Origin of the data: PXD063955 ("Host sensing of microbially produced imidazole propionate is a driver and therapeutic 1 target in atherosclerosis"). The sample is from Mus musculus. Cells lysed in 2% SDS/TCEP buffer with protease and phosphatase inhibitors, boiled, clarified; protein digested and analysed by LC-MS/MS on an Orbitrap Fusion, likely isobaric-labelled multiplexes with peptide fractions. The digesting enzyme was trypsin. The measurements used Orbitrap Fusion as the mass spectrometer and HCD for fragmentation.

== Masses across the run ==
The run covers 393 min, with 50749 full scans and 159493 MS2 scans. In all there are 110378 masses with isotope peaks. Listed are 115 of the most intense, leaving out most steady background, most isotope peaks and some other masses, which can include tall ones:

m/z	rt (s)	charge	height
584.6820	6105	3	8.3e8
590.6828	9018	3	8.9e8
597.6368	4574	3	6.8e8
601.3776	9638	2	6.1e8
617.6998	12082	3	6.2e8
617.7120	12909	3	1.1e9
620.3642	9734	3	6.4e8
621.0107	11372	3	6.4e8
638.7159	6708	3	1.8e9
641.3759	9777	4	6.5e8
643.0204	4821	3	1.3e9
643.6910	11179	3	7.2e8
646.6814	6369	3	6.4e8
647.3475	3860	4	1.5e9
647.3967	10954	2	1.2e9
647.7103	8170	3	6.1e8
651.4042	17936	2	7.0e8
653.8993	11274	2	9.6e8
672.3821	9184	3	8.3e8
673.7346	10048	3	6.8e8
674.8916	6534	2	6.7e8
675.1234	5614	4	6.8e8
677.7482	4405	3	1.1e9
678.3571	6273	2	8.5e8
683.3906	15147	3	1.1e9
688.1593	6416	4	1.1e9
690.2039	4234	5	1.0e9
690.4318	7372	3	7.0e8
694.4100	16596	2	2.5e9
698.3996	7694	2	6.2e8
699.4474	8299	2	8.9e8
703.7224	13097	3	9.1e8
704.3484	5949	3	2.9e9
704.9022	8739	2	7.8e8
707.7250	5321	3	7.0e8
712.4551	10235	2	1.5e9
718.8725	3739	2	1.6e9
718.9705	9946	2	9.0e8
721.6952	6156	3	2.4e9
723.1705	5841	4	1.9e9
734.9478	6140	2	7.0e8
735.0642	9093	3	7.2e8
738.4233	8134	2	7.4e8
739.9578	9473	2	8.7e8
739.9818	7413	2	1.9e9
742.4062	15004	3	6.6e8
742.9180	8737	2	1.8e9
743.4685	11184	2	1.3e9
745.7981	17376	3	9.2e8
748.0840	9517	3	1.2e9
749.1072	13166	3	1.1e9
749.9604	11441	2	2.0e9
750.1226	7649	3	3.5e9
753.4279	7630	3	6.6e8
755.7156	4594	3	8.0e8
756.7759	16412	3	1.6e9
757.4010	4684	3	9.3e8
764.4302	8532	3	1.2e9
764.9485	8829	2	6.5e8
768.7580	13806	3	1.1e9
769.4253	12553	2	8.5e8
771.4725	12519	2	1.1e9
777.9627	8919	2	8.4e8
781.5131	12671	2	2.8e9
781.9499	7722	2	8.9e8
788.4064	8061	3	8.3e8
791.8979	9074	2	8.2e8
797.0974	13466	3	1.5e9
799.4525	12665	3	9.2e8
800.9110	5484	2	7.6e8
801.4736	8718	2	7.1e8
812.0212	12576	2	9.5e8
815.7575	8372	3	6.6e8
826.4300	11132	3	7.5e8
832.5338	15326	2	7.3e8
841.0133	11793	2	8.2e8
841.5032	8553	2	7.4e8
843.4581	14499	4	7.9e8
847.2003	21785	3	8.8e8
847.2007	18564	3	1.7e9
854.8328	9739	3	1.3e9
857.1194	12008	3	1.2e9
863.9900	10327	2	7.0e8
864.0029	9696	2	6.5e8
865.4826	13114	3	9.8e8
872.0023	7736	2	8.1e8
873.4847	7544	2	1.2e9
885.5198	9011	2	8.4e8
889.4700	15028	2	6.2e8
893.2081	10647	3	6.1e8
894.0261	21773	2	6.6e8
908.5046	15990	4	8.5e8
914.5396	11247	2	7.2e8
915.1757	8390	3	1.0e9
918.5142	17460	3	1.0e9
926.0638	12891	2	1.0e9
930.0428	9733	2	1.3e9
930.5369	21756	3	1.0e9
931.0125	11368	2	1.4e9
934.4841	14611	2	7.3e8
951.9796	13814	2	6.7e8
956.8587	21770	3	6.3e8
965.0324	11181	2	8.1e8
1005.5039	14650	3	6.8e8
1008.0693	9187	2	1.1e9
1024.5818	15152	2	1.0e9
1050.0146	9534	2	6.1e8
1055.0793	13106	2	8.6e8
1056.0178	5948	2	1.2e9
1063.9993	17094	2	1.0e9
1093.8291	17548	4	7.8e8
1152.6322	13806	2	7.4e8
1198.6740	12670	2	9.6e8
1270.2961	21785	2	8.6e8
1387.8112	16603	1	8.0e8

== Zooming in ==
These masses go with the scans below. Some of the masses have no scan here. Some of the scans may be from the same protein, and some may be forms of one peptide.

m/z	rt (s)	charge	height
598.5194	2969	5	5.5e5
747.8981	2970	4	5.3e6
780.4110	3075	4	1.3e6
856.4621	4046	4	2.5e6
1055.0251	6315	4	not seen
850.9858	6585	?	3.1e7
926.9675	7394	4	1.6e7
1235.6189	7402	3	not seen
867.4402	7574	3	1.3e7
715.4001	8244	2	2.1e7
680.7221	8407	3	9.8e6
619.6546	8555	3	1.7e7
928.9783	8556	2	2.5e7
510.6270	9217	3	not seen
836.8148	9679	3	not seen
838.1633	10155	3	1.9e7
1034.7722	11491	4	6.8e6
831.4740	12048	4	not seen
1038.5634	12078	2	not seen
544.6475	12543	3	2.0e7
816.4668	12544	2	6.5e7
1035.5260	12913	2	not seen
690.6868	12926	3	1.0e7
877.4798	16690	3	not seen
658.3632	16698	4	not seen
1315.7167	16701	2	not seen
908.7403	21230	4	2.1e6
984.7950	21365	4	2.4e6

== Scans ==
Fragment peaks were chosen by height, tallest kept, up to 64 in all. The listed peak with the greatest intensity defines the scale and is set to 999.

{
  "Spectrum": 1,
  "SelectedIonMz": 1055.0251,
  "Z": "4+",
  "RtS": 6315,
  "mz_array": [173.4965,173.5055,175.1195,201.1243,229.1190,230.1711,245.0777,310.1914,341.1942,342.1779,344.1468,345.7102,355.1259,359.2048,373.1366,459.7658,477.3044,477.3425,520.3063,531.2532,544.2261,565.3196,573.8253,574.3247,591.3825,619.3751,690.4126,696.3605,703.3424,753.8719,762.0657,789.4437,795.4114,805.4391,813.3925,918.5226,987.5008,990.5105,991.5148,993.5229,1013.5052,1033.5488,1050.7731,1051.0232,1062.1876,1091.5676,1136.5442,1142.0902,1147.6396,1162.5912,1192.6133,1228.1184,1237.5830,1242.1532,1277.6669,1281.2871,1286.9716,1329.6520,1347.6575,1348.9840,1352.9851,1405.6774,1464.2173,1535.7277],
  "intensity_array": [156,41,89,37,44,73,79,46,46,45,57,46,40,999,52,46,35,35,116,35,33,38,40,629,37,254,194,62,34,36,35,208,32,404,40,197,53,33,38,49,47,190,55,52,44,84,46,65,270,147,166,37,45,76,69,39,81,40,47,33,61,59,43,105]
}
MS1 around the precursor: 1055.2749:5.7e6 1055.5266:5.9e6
Sequence: (+304.21)-GGTVADLDEQDEEAVTTGGK(+304.21)EDEDPSK(+304.21)GDPSR (99%)
Assignments: 175.1195: y1, 201.1243: internal TV, 229.1190: internal DL, 245.0777: internal DE, 341.1942: y3-H2O, 342.1779: y3-NH3, 344.1468: internal DLD, 355.1259: internal DEQ-H2O, 359.2048: y3, 373.1366: internal DEQ, 520.3063: b3, 531.2532: y5, 565.3196: y8-H2O++, 574.3247: y8++, 591.3825: a4, 619.3751: b4, 690.4126: b5, 696.3605: y10++, 753.8719: y11++, 789.4437: internal PSK(+304.21)GD, 795.4114: y17+++, 805.4391: b6, 918.5226: b7, 1033.5488: b8, 1050.7731: p-NH3++++, 1051.0232: p-NH3++++ iso1, 1062.1876: y24+++, 1091.5676: y15++, 1142.0902: y16++, 1147.6396: y8, 1162.5912: b9, 1192.6133: y17++, 1242.1532: y18++, 1277.6669: y19++, 1286.9716: b29+++, 1347.6575: b21-NH3++, 1405.6774: b11, 1464.2173: y22++, 1535.7277: b24++

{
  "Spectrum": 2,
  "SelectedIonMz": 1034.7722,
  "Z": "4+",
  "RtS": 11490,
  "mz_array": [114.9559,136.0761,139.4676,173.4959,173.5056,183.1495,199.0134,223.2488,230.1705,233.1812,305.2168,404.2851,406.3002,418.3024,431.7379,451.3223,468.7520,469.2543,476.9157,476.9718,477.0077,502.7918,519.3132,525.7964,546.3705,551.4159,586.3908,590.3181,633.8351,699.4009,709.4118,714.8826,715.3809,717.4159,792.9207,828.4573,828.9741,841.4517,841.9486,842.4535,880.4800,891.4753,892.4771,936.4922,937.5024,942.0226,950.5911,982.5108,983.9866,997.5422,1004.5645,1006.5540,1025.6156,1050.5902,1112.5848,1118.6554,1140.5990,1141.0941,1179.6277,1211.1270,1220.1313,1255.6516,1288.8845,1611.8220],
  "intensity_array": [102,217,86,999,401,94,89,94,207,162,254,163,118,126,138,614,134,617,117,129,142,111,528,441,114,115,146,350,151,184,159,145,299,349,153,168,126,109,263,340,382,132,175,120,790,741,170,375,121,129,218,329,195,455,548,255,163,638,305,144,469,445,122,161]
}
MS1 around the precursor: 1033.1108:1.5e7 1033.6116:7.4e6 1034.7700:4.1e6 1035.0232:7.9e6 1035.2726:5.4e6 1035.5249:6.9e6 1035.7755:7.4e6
Sequence: (+304.21)-VDPTYGLESSC(+57.02)IAGTGPDEPEK(+304.21)LEGSEEEK(+304.21) (99%)
Assignments: 136.0761: immonium Y, 305.2168: intact tag, 404.2851: b1, 451.3223: y1, 519.3132: b2, 699.4009: b4-H2O, 709.4118: y3, 717.4159: b4, 828.9741: y9++, 880.4800: b5, 937.5024: b6, 942.0226: y11++, 982.5108: y6, 997.5422: y12-H2O++, 1006.5540: y12++, 1050.5902: b7, 1112.5848: y14++, 1141.0941: y15++, 1179.6277: b8, 1211.1270: y17-H2O++, 1220.1313: y17++, 1255.6516: y18++

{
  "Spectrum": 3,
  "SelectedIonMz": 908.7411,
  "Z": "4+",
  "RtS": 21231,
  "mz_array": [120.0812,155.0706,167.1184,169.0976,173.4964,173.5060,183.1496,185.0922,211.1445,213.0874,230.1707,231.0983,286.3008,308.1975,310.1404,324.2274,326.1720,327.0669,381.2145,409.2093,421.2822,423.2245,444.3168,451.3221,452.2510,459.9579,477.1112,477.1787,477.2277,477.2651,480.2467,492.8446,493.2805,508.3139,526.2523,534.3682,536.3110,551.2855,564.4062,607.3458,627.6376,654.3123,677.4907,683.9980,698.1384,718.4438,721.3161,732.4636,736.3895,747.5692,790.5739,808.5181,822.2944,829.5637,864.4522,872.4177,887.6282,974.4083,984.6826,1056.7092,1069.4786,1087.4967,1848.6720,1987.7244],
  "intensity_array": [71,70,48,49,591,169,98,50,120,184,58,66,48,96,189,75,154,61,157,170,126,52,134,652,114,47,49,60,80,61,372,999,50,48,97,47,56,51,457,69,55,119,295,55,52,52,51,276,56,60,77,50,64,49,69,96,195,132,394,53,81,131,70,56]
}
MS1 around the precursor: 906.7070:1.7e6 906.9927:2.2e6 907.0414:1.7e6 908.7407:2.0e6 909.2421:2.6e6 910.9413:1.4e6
Sequence: TEADTEQQALPLPDLAEQFAPPDVAPPLLIK(+304.21) (90%)
Assignments: 120.0812: immonium F, 169.0976: internal AP, 183.1496: internal LP-CO, 211.1445: internal LP, 213.0874: b2-H2O, 231.0983: b2, 308.1975: internal PLP, 310.1404: internal PPD, 324.2274: internal LPL, 326.1720: internal LPD, 409.2093: internal PPDV, 421.2822: internal LPLP, 423.2245: internal PLPD, 444.3168: y5++, 451.3221: y1, 480.2467: internal PPDVA, 492.8446: y6++, 526.2523: internal PDLAE, 534.3682: internal PPLLI, 536.3110: internal PLPDL, 564.4062: y2, 607.3458: internal PLPDLA, 654.3123: internal PDLAEQ, 677.4907: y3, 732.4636: y11++, 790.5739: y4, 887.6282: y5, 974.4083: b9, 984.6826: y6, 1069.4786: b10-H2O, 1087.4967: b10

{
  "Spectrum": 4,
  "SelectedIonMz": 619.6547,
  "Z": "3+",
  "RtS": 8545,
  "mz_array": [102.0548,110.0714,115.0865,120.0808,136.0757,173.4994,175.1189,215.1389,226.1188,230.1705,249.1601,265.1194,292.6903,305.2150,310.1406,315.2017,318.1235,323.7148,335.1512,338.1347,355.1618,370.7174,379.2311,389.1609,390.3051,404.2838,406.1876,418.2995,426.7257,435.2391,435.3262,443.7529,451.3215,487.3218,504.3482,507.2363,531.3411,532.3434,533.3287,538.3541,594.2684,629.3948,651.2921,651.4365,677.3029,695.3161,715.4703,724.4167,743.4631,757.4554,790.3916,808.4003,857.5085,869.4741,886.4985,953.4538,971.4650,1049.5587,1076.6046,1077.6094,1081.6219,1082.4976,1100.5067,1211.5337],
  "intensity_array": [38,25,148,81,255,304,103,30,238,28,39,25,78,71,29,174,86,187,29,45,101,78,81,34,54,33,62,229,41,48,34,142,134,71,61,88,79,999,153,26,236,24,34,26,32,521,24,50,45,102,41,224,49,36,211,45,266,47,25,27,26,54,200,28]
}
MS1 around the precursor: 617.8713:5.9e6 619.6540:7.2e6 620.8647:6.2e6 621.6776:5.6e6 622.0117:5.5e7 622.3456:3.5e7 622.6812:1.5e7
Sequence: (+304.21)-LNPQEYLTSTAC(+57.02)R (99%)
Assignments: 102.0548: immonium E, 136.0757: immonium Y, 175.1189: y1, 215.1389: internal LT, 226.1188: internal PQ, 305.2150: intact tag, 318.1235: y2-NH3, 335.1512: y2, 355.1618: internal PQE, 389.1609: y3-NH3, 390.3051: a1, 406.1876: y3, 418.2995: b1, 504.3482: a2, 507.2363: y4, 532.3434: b2, 594.2684: y5, 629.3948: b3, 677.3029: y6-H2O, 695.3161: y6, 757.4554: b4, 790.3916: y7-H2O, 808.4003: y7, 869.4741: b5-NH3, 886.4985: b5, 953.4538: y8-H2O, 971.4650: y8, 1049.5587: b6, 1082.4976: y9-H2O, 1100.5067: y9, 1211.5337: y10-NH3

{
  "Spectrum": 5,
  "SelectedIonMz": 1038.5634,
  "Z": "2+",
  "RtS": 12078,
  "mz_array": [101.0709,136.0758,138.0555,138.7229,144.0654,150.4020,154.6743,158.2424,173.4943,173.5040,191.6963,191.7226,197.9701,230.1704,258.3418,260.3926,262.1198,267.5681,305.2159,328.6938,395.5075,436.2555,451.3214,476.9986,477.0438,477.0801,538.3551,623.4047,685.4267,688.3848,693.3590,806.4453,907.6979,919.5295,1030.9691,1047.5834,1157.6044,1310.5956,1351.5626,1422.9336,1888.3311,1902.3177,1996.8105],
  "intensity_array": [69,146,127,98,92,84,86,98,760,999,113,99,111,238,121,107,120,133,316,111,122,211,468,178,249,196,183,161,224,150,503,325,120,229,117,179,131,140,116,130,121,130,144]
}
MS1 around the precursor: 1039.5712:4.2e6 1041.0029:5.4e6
Sequence: (+304.21)-MQELLQTQDFSK(+304.21) (99%)
Assignments: 101.0709: immonium Q, 305.2159: intact tag, 436.2555: b1, 451.3214: y1, 538.3551: y2, 685.4267: y3, 693.3590: b3, 806.4453: b4, 919.5295: b5, 1047.5834: b6, 1157.6044: y7

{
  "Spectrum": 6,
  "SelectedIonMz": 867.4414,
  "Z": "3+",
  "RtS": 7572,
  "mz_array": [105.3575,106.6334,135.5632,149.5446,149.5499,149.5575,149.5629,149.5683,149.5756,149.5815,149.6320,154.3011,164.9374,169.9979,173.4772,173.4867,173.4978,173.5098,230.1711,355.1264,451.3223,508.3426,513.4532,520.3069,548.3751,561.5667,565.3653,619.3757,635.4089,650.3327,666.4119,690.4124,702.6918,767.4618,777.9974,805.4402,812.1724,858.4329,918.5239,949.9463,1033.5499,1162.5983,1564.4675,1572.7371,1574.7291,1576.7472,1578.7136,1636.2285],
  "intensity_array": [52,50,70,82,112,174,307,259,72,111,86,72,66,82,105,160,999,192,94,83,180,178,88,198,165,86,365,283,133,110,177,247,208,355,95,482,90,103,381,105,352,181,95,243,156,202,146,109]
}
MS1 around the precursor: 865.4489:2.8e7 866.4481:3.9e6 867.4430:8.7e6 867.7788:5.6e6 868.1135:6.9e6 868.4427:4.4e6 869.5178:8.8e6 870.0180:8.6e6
Compared with scan 1, the neutral mass is about 1616.77 Da lighter. The peaks in common include that scan's b3, b4, b5, b6, b7, b8 and b9.
Sequence: (+304.21)-GGTVADLDEQDEEAVTTGGK(+304.21) (99%)
Assignments: 451.3223: y1, 508.3426: y2, 520.3069: b3, 565.3653: y3, 619.3757: b4, 666.4119: y4, 690.4124: b5, 767.4618: y5, 805.4402: b6, 918.5239: b7, 1033.5499: b8, 1162.5983: b9

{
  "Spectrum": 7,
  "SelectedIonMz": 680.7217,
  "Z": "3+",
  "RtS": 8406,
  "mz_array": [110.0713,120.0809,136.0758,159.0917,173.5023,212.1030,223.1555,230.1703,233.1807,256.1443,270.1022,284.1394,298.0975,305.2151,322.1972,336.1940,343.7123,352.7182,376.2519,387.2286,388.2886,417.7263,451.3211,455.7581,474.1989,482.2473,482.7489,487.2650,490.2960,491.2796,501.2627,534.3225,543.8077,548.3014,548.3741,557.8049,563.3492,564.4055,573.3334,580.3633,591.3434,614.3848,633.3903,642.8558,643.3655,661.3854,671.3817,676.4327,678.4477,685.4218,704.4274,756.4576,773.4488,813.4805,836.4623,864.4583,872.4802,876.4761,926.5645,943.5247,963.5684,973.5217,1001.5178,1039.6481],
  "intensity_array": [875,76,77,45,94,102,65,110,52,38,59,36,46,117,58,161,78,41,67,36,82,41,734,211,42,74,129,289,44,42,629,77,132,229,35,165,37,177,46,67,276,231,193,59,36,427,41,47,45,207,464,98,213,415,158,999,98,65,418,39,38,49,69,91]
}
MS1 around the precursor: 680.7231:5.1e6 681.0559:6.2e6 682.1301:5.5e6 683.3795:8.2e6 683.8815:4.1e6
Sequence: (+304.21)-AGGTLC(+57.02)HILGAAYK(+304.21) (99%)
Assignments: 110.0713: immonium H, 136.0758: immonium Y, 270.1022: internal C(+57.02)H-CO, 298.0975: internal C(+57.02)H, 305.2151: intact tag, 376.2519: b1, 451.3211: y1, 490.2960: b3, 501.2627: b7++, 557.8049: b8++, 563.3492: a4, 573.3334: b4-H2O, 591.3434: b4, 614.3848: y2, 642.8558: b10++, 676.4327: a5, 685.4218: y3, 704.4274: b5, 756.4576: y4, 813.4805: y5, 836.4623: a6, 864.4583: b6, 926.5645: y6, 973.5217: a7, 1001.5178: b7, 1039.6481: y7

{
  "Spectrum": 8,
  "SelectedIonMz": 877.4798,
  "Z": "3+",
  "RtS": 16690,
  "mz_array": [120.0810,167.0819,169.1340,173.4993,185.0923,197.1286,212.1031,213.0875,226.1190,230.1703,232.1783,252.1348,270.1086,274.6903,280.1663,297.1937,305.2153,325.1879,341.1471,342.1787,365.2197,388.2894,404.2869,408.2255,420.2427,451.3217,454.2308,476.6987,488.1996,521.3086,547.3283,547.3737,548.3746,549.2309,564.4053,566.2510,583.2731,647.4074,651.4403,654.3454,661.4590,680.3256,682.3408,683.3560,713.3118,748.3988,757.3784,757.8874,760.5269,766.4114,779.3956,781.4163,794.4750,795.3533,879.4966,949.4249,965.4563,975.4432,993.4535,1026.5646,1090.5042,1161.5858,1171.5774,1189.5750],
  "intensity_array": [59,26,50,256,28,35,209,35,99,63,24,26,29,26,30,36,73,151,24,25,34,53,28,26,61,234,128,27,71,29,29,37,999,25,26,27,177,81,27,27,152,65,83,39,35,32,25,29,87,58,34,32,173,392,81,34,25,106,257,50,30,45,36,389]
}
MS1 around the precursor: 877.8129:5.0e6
Sequence: (+304.21)-DMEDPTPVPNIEEVVLPK(+304.21) (99%)
Assignments: 169.1340: internal PV-CO, 185.0923: internal DP-CO, 197.1286: internal PV, 212.1031: internal PN, 213.0875: internal DP, 274.6903: y2++, 305.2153: intact tag, 325.1879: internal PNI, 408.2255: internal PVPN, 420.2427: b1, 451.3217: y1, 454.2308: internal PNIE, 521.3086: internal PVPNI, 548.3746: y2, 583.2731: internal PNIEE, 661.4590: y3, 680.3256: b3, 682.3408: internal PNIEEV, 760.5269: y4, 795.3533: b4, 965.4563: a6, 975.4432: b6-H2O, 993.4535: b6, 1090.5042: b7, 1161.5858: a8, 1189.5750: b8

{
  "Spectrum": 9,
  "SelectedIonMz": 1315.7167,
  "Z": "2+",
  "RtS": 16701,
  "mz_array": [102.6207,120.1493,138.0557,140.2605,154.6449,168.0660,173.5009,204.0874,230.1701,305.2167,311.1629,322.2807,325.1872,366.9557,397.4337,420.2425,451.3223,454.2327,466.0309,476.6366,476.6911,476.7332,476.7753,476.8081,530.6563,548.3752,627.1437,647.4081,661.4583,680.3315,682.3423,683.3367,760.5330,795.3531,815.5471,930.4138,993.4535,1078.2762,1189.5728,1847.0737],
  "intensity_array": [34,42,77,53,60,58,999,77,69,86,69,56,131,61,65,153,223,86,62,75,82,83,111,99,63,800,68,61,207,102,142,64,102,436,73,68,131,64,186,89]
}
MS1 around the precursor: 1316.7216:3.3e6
Same neutral mass as scan 8, at another charge and at about the same time. Recurring here: scan 8's b3, b4, b6, b8, y1, y2, y3 and y4.
Sequence: (+304.21)-DMEDPTPVPNIEEVVLPK(+304.21) (99%)
Assignments: 305.2167: intact tag, 325.1872: internal PNI, 420.2425: b1, 451.3223: y1, 454.2327: internal PNIE, 548.3752: y2, 661.4583: y3, 680.3315: b3, 682.3423: internal PNIEEV, 760.5330: y4, 795.3531: b4, 993.4535: b6, 1189.5728: b8

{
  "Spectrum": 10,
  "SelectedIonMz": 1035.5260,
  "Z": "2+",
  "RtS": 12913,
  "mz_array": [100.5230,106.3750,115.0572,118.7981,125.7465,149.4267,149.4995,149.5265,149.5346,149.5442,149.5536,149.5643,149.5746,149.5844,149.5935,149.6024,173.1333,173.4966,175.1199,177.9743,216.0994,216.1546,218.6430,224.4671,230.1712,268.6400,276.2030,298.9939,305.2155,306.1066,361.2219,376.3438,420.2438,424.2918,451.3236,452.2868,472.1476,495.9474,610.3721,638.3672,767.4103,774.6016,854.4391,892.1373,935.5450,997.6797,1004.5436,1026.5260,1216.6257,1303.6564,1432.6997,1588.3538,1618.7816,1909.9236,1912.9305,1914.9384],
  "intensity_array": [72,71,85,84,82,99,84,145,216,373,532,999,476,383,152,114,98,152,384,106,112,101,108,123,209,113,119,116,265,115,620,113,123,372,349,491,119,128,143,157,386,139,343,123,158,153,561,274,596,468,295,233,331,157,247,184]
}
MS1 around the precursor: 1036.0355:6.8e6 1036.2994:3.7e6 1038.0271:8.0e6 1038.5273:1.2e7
Sequence: (+304.21)-FWESPDTVSQLDSVR (99%)
Assignments: 175.1199: y1, 216.0994: internal SQ, 305.2155: intact tag, 361.2219: y3, 424.2918: a1, 452.2868: b1, 610.3721: a2, 638.3672: b2, 767.4103: b3, 854.4391: b4, 1004.5436: y9, 1026.5260: p-H2O++, 1216.6257: y11, 1303.6564: y12, 1432.6997: y13, 1618.7816: y14

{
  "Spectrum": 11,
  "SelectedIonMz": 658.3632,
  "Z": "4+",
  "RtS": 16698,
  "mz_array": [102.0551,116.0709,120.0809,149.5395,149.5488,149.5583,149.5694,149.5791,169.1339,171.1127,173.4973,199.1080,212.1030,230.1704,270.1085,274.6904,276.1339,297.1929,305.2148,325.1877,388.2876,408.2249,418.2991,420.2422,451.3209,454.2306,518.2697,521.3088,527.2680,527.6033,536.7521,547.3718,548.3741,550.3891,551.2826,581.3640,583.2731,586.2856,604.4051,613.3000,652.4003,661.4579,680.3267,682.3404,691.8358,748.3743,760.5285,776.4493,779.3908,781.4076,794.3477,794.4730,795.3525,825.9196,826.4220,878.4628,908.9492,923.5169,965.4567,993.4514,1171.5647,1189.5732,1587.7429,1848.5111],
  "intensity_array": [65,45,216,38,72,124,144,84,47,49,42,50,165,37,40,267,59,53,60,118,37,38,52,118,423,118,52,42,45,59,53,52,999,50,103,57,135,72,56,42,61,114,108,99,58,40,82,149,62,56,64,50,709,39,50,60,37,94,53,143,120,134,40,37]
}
The same neutral mass as scan 9, in a different charge state and at about the same time. Recurring here: scan 9's b3, b4, b6, b8, y1, y2, y3 and y4.
Sequence: (+304.21)-DMEDPTPVPNIEEVVLPK(+304.21) (99%)
Assignments: 102.0551: immonium E, 171.1127: internal PT-CO, 199.1080: internal PT, 212.1030: internal PN, 274.6904: y2++, 305.2148: intact tag, 325.1877: internal PNI, 408.2249: internal PVPN, 420.2422: b1, 451.3209: y1, 454.2306: internal PNIE, 521.3088: internal PVPNI, 548.3741: y2, 551.2826: b2, 583.2731: internal PNIEE, 661.4579: y3, 680.3267: b3, 682.3404: internal PNIEEV, 760.5285: y4, 795.3525: b4, 965.4567: a6, 993.4514: b6, 1171.5647: b8-H2O, 1189.5732: b8

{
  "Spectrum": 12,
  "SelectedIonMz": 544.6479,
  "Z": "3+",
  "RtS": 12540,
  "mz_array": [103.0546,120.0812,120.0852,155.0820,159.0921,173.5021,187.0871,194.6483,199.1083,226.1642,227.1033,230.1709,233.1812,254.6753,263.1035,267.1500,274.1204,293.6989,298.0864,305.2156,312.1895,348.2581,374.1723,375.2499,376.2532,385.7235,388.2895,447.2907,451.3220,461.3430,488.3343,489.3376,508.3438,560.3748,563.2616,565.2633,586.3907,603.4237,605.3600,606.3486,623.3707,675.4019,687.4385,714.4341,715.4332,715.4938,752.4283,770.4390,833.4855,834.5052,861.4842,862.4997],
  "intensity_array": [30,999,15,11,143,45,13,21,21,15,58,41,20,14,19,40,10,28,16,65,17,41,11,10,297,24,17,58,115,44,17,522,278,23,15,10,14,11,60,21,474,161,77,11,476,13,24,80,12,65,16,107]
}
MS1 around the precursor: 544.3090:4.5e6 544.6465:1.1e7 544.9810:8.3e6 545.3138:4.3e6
Sequence: (+304.21)-ALPEFFN(+0.98)GK(+304.21) (99%)
Assignments: 120.0812: immonium F, 199.1083: internal PE-CO, 226.1642: y1++, 227.1033: internal PE, 254.6753: y2++, 263.1035: internal FN(+0.98), 305.2156: intact tag, 312.1895: y3++, 348.2581: a1, 374.1723: internal PEF, 376.2532: b1, 385.7235: y4++, 451.3220: y1, 461.3430: a2, 489.3376: b2, 508.3438: y2, 586.3907: b3, 605.3600: y3-H2O, 606.3486: y3-NH3, 623.3707: y3, 687.4385: a4, 715.4332: b4, 752.4283: y4-H2O, 770.4390: y4, 834.5052: a5, 862.4997: b5

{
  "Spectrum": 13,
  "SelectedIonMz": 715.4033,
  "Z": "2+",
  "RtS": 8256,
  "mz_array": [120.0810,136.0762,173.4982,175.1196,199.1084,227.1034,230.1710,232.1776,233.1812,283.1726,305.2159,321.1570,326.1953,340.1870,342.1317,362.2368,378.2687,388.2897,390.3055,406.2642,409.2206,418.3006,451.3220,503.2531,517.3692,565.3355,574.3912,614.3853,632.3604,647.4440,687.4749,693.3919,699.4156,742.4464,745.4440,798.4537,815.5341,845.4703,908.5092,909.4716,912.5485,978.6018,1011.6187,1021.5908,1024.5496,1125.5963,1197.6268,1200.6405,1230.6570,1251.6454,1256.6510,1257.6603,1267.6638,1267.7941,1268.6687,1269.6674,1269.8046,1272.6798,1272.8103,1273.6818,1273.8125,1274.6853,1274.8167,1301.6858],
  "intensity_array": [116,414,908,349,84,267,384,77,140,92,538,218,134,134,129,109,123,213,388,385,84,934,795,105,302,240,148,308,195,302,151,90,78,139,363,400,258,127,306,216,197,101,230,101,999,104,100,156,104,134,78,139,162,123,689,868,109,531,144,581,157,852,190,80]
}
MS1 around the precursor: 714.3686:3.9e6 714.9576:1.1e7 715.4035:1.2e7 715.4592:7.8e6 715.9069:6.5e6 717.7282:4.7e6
Sequence: (+304.21)-TPEIYLAYR (99%)
Assignments: 136.0762: immonium Y, 175.1196: y1, 305.2159: intact tag, 321.1570: y2-NH3, 340.1870: internal PEI, 378.2687: a1, 406.2642: b1, 409.2206: y3, 503.2531: internal PEIY, 632.3604: b3, 745.4440: b4, 798.4537: y6, 908.5092: b5, 1021.5908: b6, 1024.5496: y8

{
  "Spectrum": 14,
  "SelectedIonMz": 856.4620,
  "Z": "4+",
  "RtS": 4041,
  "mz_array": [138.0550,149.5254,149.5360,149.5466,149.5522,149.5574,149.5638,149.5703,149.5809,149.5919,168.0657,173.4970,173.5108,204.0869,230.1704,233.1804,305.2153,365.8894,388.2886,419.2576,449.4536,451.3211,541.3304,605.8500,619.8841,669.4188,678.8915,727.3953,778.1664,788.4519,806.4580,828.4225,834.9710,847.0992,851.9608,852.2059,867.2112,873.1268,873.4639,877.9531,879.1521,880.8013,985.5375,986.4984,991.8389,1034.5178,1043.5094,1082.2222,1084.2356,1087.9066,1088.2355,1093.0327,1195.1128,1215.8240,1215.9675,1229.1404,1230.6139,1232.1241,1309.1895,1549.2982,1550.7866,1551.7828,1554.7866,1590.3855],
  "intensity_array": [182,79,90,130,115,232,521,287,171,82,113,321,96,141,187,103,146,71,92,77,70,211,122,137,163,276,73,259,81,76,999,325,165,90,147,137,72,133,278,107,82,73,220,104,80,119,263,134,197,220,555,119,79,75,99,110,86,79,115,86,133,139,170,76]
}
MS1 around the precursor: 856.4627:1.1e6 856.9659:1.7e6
Sequence: (+304.21)-NTEK(+304.21)EQDSDVSEDVK(+304.21)PEEK(+304.21) (99%)
Assignments: 305.2153: intact tag, 419.2576: b1, 451.3211: y1, 541.3304: b4++, 605.8500: b5++, 619.8841: y5++, 669.4188: y6++, 727.3953: b7++, 788.4519: y4-H2O, 806.4580: y4, 828.4225: b9++, 834.9710: y9++, 851.9608: p-H2O++++, 852.2059: p-NH3++++, 873.1268: b15+++, 873.4639: b15+++ iso1, 877.9531: b10++, 985.5375: y12++, 1043.5094: b13++, 1093.0327: b14++, 1309.1895: b15++

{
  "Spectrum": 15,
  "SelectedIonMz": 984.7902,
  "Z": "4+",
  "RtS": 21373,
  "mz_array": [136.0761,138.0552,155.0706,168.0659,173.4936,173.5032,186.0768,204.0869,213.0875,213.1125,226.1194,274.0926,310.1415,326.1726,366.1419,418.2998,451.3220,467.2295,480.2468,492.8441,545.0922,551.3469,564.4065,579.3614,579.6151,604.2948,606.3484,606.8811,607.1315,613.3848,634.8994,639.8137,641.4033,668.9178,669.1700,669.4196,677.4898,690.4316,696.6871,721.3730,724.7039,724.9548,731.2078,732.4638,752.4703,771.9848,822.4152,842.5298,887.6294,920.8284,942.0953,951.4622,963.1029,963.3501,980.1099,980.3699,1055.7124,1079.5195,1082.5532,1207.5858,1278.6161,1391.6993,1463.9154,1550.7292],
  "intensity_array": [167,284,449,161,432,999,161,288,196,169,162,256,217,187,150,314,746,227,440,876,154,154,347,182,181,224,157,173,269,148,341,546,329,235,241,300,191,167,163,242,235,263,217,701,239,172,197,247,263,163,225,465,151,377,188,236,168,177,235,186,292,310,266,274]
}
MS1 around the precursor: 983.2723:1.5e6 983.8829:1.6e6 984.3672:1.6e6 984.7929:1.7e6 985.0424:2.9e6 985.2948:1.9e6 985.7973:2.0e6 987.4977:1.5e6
Compared with scan 3, this peptide measures about 304.20 Da heavier. The peaks in common include that scan's y1, y2, y3, y5, y6++ and y11++. Moved by the same mass: that scan's b9 to 1278.6161, b10 to 1391.6993.
Sequence: (+304.21)-TEADTEQQALPLPDLAEQFAPPDVAPPLLIK(+304.21) (99%)
Assignments: 310.1415: internal PPD, 326.1726: internal LPD, 451.3220: y1, 480.2468: internal PPDVA, 492.8441: y6++, 564.4065: y2, 606.3484: b3, 677.4898: y3, 721.3730: b4, 732.4638: y11++, 822.4152: b5, 887.6294: y5, 951.4622: b6, 1055.7124: y7, 1079.5195: b7, 1207.5858: b8, 1278.6161: b9, 1391.6993: b10, 1463.9154: y11

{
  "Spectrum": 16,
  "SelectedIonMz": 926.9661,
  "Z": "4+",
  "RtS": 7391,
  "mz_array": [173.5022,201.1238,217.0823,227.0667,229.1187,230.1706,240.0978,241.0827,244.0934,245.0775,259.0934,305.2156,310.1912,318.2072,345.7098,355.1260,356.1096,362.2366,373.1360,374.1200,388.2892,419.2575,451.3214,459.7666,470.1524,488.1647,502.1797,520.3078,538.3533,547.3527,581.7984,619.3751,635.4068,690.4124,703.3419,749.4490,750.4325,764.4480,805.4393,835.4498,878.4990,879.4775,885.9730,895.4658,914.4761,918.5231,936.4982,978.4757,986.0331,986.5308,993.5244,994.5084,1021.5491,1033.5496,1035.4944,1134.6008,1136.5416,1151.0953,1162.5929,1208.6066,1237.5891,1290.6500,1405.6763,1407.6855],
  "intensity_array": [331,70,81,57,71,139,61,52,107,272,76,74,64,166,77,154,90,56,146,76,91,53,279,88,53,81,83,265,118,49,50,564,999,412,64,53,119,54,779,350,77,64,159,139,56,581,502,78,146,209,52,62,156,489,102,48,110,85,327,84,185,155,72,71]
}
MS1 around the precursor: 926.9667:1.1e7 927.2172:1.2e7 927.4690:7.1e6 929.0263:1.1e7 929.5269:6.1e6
Compared with scan 1, this peptide measures about 512.24 Da lighter. The peaks in common include scan 1's b3, b4, b5, b6, b7, b8, b9 and b11. Shifted by that mass, divided by the ion's charge: that scan's y8 to 635.4068 (y3 here), y8++ to 318.2072 (y3++ here), y15++ to 835.4498 (y10++ here), y16++ to 885.9730 (y11++ here), y17++ to 936.4982 (y12++ here).
Sequence: (+304.21)-GGTVADLDEQDEEAVTTGGK(+304.21)EDEDPSK(+304.21) (99%)
Assignments: 201.1238: internal TV, 217.0823: internal DE-CO, 227.0667: internal DE-H2O, 229.1187: internal DL, 241.0827: internal EE-H2O, 244.0934: internal QD, 245.0775: internal DE, 259.0934: internal EE, 305.2156: intact tag, 318.2072: y3++, 355.1260: internal DEQ-H2O, 356.1096: internal DEE-H2O, 362.2366: b1, 373.1360: internal DEQ, 374.1200: internal DEE, 419.2575: b2, 451.3214: y1, 488.1647: internal DEQD, 502.1797: internal EQDE, 520.3078: b3, 538.3533: y2, 547.3527: internal GGK(+304.21), 619.3751: b4, 635.4068: y3, 690.4124: b5, 750.4325: y4, 805.4393: b6, 835.4498: y10++, 879.4775: y5, 885.9730: y11++, 918.5231: b7, 936.4982: y12++, 986.0331: y13++, 986.5308: y13++ iso1, 994.5084: y6, 1021.5491: y14++, 1033.5496: b8, 1134.6008: a9, 1162.5929: b9, 1290.6500: b10, 1405.6763: b11

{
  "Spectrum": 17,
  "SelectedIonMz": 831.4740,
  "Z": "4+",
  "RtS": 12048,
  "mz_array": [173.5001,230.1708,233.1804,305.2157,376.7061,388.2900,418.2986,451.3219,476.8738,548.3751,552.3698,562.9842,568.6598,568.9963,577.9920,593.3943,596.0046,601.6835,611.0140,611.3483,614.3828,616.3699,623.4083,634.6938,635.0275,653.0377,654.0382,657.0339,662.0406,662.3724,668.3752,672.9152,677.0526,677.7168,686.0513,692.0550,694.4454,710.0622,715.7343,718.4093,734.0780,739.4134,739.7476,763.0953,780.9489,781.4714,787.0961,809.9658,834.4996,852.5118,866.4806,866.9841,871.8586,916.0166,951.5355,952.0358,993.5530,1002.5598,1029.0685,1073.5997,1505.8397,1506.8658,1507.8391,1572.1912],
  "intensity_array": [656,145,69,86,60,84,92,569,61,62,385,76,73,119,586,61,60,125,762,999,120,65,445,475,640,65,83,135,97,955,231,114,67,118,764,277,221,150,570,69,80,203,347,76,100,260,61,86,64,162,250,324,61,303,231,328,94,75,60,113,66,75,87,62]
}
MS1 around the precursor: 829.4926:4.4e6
Sequence: (+304.21)-K(+304.21)VEHEISEGNVATAAAAALASAATK(+304.21) (99%)
Assignments: 305.2157: intact tag, 451.3219: y1, 552.3698: y2, 577.9920: b10+++, 611.0140: b11+++, 611.3483: b11+++ iso1, 616.3699: b5++, 623.4083: y3, 634.6938: b12+++, 635.0275: b12+++ iso1, 668.3752: b13+++, 672.9152: b6++, 692.0550: b14+++, 694.4454: y4, 715.7343: b15+++, 739.4134: b16+++, 739.7476: b16+++ iso1, 763.0953: b17+++, 780.9489: b8++, 781.4714: y5, 834.4996: y6-H2O, 852.5118: y6, 866.4806: b10++, 866.9841: b10++ iso1, 916.0166: b11++, 951.5355: b12++, 952.0358: b12++ iso1, 993.5530: b13-NH3++, 1029.0685: b14-NH3++

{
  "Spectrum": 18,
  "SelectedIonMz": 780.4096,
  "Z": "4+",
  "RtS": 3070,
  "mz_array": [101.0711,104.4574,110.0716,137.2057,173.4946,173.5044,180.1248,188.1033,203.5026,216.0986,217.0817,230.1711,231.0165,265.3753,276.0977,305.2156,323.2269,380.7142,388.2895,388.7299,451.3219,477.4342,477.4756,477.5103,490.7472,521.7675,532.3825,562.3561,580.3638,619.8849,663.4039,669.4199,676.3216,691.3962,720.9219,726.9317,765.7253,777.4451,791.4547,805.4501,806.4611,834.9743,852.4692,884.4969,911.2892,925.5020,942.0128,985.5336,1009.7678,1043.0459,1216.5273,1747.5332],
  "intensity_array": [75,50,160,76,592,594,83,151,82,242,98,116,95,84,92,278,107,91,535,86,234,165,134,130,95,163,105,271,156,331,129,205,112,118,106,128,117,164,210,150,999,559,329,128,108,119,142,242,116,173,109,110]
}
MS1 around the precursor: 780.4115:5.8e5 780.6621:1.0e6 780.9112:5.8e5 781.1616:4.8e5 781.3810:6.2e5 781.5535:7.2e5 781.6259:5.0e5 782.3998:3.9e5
Compared with scan 14, the neutral mass is about 304.21 Da lighter. Shared peaks include scan 14's y1, y4, y5++, y6++, y9++ and y12++. Shifted by that mass, divided by the ion's charge: that scan's b9++ to 676.3216.
Sequence: NTEK(+304.21)EQDSDVSEDVK(+304.21)PEEK(+304.21) (99%)
Assignments: 101.0711: immonium Q, 188.1033: a2, 216.0986: b2, 217.0817: internal SE, 305.2156: intact tag, 380.7142: b4-NH3++, 451.3219: y1, 532.3825: internal VK(+304.21), 562.3561: y2-H2O, 580.3638: y2, 619.8849: y5++, 663.4039: internal TEK(+304.21), 669.4199: y6++, 676.3216: b9++, 691.3962: y3-H2O, 726.9317: y7++, 777.4451: b4, 791.4547: y8++, 806.4611: y4, 834.9743: y9++, 884.4969: y10++, 925.5020: y16+++, 942.0128: y11++, 985.5336: y12++, 1043.0459: y13++

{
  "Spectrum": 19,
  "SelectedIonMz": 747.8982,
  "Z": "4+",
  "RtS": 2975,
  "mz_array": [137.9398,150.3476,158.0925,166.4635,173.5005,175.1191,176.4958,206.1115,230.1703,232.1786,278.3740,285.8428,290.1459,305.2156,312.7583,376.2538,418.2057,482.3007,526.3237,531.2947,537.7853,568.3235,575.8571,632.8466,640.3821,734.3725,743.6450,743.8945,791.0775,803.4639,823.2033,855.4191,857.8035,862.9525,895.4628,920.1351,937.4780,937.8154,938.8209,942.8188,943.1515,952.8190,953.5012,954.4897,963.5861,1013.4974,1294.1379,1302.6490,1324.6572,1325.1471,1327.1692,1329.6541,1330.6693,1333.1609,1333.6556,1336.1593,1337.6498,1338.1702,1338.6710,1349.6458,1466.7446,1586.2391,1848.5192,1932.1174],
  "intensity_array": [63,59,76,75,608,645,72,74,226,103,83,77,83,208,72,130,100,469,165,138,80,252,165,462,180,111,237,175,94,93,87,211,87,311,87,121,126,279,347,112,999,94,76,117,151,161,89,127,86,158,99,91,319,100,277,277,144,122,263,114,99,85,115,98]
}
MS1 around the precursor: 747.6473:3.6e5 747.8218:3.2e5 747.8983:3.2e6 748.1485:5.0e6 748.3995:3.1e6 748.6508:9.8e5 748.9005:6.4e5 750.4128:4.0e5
Sequence: (+304.21)-AENK(+304.21)VENESDEGDK(+304.21)IQDR (99%)
Assignments: 158.0925: y1-NH3, 175.1191: y1, 290.1459: y2, 305.2156: intact tag, 376.2538: b1, 418.2057: y3, 482.3007: y5++, 526.3237: b4++, 531.2947: y4, 568.3235: y7++, 575.8571: b5++, 632.8466: y8++, 640.3821: b6++, 743.6450: p-NH3++++, 743.8945: p-NH3++++ iso1, 855.4191: y12++, 857.8035: b15+++, 862.9525: b10++, 938.8209: b17+++, 963.5861: y5, 1013.4974: b13++, 1466.7446: y10

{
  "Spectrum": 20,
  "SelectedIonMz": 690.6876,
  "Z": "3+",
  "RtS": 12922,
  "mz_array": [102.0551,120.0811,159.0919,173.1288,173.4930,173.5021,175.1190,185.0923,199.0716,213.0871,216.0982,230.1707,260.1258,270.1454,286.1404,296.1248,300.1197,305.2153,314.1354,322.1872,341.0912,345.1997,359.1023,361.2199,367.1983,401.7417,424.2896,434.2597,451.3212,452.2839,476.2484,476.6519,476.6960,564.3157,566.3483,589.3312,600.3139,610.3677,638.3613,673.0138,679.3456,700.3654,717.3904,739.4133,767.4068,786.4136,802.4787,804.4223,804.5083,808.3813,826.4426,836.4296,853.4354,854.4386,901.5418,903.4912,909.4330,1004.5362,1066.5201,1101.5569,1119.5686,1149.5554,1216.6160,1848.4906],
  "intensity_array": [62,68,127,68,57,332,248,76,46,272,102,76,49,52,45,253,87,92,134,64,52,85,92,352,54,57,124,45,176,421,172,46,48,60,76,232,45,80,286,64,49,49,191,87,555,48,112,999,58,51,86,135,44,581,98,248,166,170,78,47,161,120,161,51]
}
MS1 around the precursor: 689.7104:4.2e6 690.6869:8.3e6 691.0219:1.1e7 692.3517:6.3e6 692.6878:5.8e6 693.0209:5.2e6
Same neutral mass as scan 10, at another charge and at about the same time. Shared peaks include scan 10's b1, b2, b3, b4, y1, y3, y9 and y11.
Sequence: (+304.21)-FWESPDTVSQLDSVR (99%)
Assignments: 102.0551: immonium E, 120.0811: immonium F, 159.0919: immonium W, 175.1190: y1, 185.0923: internal SP, 213.0871: internal PD, 216.0982: internal SQ, 296.1248: internal ESP-H2O, 300.1197: internal SPD, 305.2153: intact tag, 314.1354: internal ESP, 361.2199: y3, 424.2896: a1, 452.2839: b1, 476.2484: y4, 589.3312: y5, 610.3677: a2, 638.3613: b2, 700.3654: y6-NH3, 717.3904: y6, 739.4133: a3, 767.4068: b3, 786.4136: y7-H2O, 804.4223: y7, 826.4426: a4, 836.4296: b4-H2O, 854.4386: b4, 903.4912: y8, 1004.5362: y9, 1066.5201: b6, 1101.5569: y10-H2O, 1119.5686: y10, 1149.5554: b7-H2O, 1216.6160: y11

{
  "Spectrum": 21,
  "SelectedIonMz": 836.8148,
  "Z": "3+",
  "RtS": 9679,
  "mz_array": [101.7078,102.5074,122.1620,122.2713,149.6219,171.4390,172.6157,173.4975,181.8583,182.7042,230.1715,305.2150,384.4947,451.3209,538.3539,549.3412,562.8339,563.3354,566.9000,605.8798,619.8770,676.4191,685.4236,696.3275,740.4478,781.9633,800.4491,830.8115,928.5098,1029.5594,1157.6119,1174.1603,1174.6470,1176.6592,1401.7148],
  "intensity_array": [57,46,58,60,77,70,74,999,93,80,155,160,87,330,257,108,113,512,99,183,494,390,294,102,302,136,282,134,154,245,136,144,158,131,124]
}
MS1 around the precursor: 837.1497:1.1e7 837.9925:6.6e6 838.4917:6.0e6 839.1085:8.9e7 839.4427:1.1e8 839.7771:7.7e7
Relative to scan 5, this peptide measures about 432.31 Da heavier. Recurring here: that scan's y1, y2, y3 and y7.
Sequence: (+304.21)-K(+304.21)MQELLQTQDFSK(+304.21) (99%)
Assignments: 305.2150: intact tag, 451.3209: y1, 538.3539: y2, 563.3354: b4++, 619.8770: b5++, 676.4191: b6++, 685.4236: y3, 740.4478: b7++, 781.9633: b8-H2O++, 800.4491: y4, 830.8115: p-H2O+++, 928.5098: y5, 1029.5594: y6, 1157.6119: y7

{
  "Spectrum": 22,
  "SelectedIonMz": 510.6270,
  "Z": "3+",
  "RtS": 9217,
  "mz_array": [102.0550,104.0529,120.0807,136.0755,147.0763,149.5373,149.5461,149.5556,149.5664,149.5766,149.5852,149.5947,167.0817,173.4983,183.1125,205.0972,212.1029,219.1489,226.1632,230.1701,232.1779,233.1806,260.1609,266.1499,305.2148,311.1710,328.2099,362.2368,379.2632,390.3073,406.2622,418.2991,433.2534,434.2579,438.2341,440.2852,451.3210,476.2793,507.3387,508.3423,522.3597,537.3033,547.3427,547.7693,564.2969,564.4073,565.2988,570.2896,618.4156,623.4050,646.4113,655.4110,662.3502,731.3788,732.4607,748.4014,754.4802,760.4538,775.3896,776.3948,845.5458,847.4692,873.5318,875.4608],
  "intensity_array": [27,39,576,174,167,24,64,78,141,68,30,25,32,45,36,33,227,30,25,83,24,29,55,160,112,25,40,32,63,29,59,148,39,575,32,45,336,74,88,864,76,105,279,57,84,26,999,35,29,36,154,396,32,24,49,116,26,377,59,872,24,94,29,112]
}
Sequence: (+304.21)-EMPNVFGK(+304.21) (99%)
Assignments: 102.0550: immonium E, 104.0529: immonium M, 120.0807: immonium F, 205.0972: internal FG, 212.1029: internal PN, 226.1632: y1++, 305.2148: intact tag, 311.1710: internal PNV, 328.2099: y3++, 406.2622: a1, 434.2579: b1, 451.3210: y1, 508.3423: y2, 537.3033: a2, 565.2988: b2, 655.4110: y3, 662.3502: b3, 748.4014: a4, 754.4802: y4, 776.3948: b4, 847.4692: a5, 875.4608: b5

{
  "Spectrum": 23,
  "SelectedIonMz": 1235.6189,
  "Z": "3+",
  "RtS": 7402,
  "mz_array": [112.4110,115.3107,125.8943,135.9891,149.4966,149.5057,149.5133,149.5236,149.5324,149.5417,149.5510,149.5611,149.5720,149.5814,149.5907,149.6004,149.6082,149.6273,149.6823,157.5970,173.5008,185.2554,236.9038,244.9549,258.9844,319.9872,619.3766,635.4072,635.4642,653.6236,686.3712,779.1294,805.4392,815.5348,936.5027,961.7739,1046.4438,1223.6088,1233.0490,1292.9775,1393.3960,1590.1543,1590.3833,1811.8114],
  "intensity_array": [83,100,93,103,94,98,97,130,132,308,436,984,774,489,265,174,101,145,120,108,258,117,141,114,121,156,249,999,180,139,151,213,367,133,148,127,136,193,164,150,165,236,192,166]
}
The same neutral mass as scan 16, in a different charge state and at about the same time. The peaks in common include scan 16's b4, b6, y3 and y12++.
Sequence: (+304.21)-GGTVADLDEQDEEAVTTGGK(+304.21)EDEDPSK(+304.21) (60%)
Assignments: 619.3766: b4, 635.4072: y3, 805.4392: b6, 936.5027: y12++

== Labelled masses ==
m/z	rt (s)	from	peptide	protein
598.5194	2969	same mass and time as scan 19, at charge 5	(+304.21)-AENK(+304.21)VENESDEGDK(+304.21)IQDR	Smarcc1
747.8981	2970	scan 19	(+304.21)-AENK(+304.21)VENESDEGDK(+304.21)IQDR	Smarcc1
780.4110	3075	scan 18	NTEK(+304.21)EQDSDVSEDVK(+304.21)PEEK(+304.21)	Smarcc1
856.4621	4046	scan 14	(+304.21)-NTEK(+304.21)EQDSDVSEDVK(+304.21)PEEK(+304.21)	Smarcc1
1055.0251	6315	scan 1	(+304.21)-GGTVADLDEQDEEAVTTGGK(+304.21)EDEDPSK(+304.21)GDPSR	Smarcc1
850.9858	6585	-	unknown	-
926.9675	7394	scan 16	(+304.21)-GGTVADLDEQDEEAVTTGGK(+304.21)EDEDPSK(+304.21)	Smarcc1
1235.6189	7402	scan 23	(+304.21)-GGTVADLDEQDEEAVTTGGK(+304.21)EDEDPSK(+304.21) (uncertain)	Smarcc1, if the peptide is right
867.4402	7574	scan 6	(+304.21)-GGTVADLDEQDEEAVTTGGK(+304.21)	Smarcc1
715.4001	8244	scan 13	(+304.21)-TPEIYLAYR	Smarcc1 (or a close relative)
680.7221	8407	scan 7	(+304.21)-AGGTLC(+57.02)HILGAAYK(+304.21)	Smarcc1
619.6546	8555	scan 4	(+304.21)-LNPQEYLTSTAC(+57.02)R	Smarcc1 (or a close relative)
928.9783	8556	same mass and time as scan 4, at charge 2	(+304.21)-LNPQEYLTSTAC(+57.02)R	Smarcc1 (or a close relative)
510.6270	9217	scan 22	(+304.21)-EMPNVFGK(+304.21)	Ehd1
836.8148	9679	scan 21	(+304.21)-K(+304.21)MQELLQTQDFSK(+304.21)	Ehd1
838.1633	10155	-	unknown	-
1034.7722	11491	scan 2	(+304.21)-VDPTYGLESSC(+57.02)IAGTGPDEPEK(+304.21)LEGSEEEK(+304.21)	Smarcc1
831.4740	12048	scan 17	(+304.21)-K(+304.21)VEHEISEGNVATAAAAALASAATK(+304.21)	Smarcc1
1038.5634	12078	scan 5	(+304.21)-MQELLQTQDFSK(+304.21)	Ehd1
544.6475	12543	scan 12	(+304.21)-ALPEFFN(+0.98)GK(+304.21)	Smarcc1 (or a close relative)
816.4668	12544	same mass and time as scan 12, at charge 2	(+304.21)-ALPEFFN(+0.98)GK(+304.21)	Smarcc1 (or a close relative)
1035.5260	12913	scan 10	(+304.21)-FWESPDTVSQLDSVR	Smarcc1
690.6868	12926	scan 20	(+304.21)-FWESPDTVSQLDSVR	Smarcc1
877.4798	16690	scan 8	(+304.21)-DMEDPTPVPNIEEVVLPK(+304.21)	Smarcc1
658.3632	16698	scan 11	(+304.21)-DMEDPTPVPNIEEVVLPK(+304.21)	Smarcc1
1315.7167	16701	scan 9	(+304.21)-DMEDPTPVPNIEEVVLPK(+304.21)	Smarcc1
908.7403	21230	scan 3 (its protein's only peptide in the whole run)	TEADTEQQALPLPDLAEQFAPPDVAPPLLIK(+304.21)	Pik3r1 (rests on one peptide)
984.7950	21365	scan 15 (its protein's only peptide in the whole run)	(+304.21)-TEADTEQQALPLPDLAEQFAPPDVAPPLLIK(+304.21)	Pik3r1 (rests on one peptide)

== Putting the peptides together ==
- Scans 1, 2, 4, 6, 7, 8, 9, 10, 11, 12, 13, 14, 16, 17, 18, 19 and 20: 13 peptides of SWI/SNF complex subunit SMARCC1 (Smarcc1, P97496). These scans cover residues 41-55, 113-126, 369-386, 401-432, 469-477, 482-490, 499-511, 750-779, 792-809, 814-832 and 855-879 of its 1104 residues. 3 of the peptides could also come from a close relative. Scan 23 may belong here too.
- Scans 5, 21 and 22: 3 peptides of EH domain-containing protein 1 (Ehd1, Q9WVK4). These scans cover residues 317-324 and 358-370 of its 534 residues.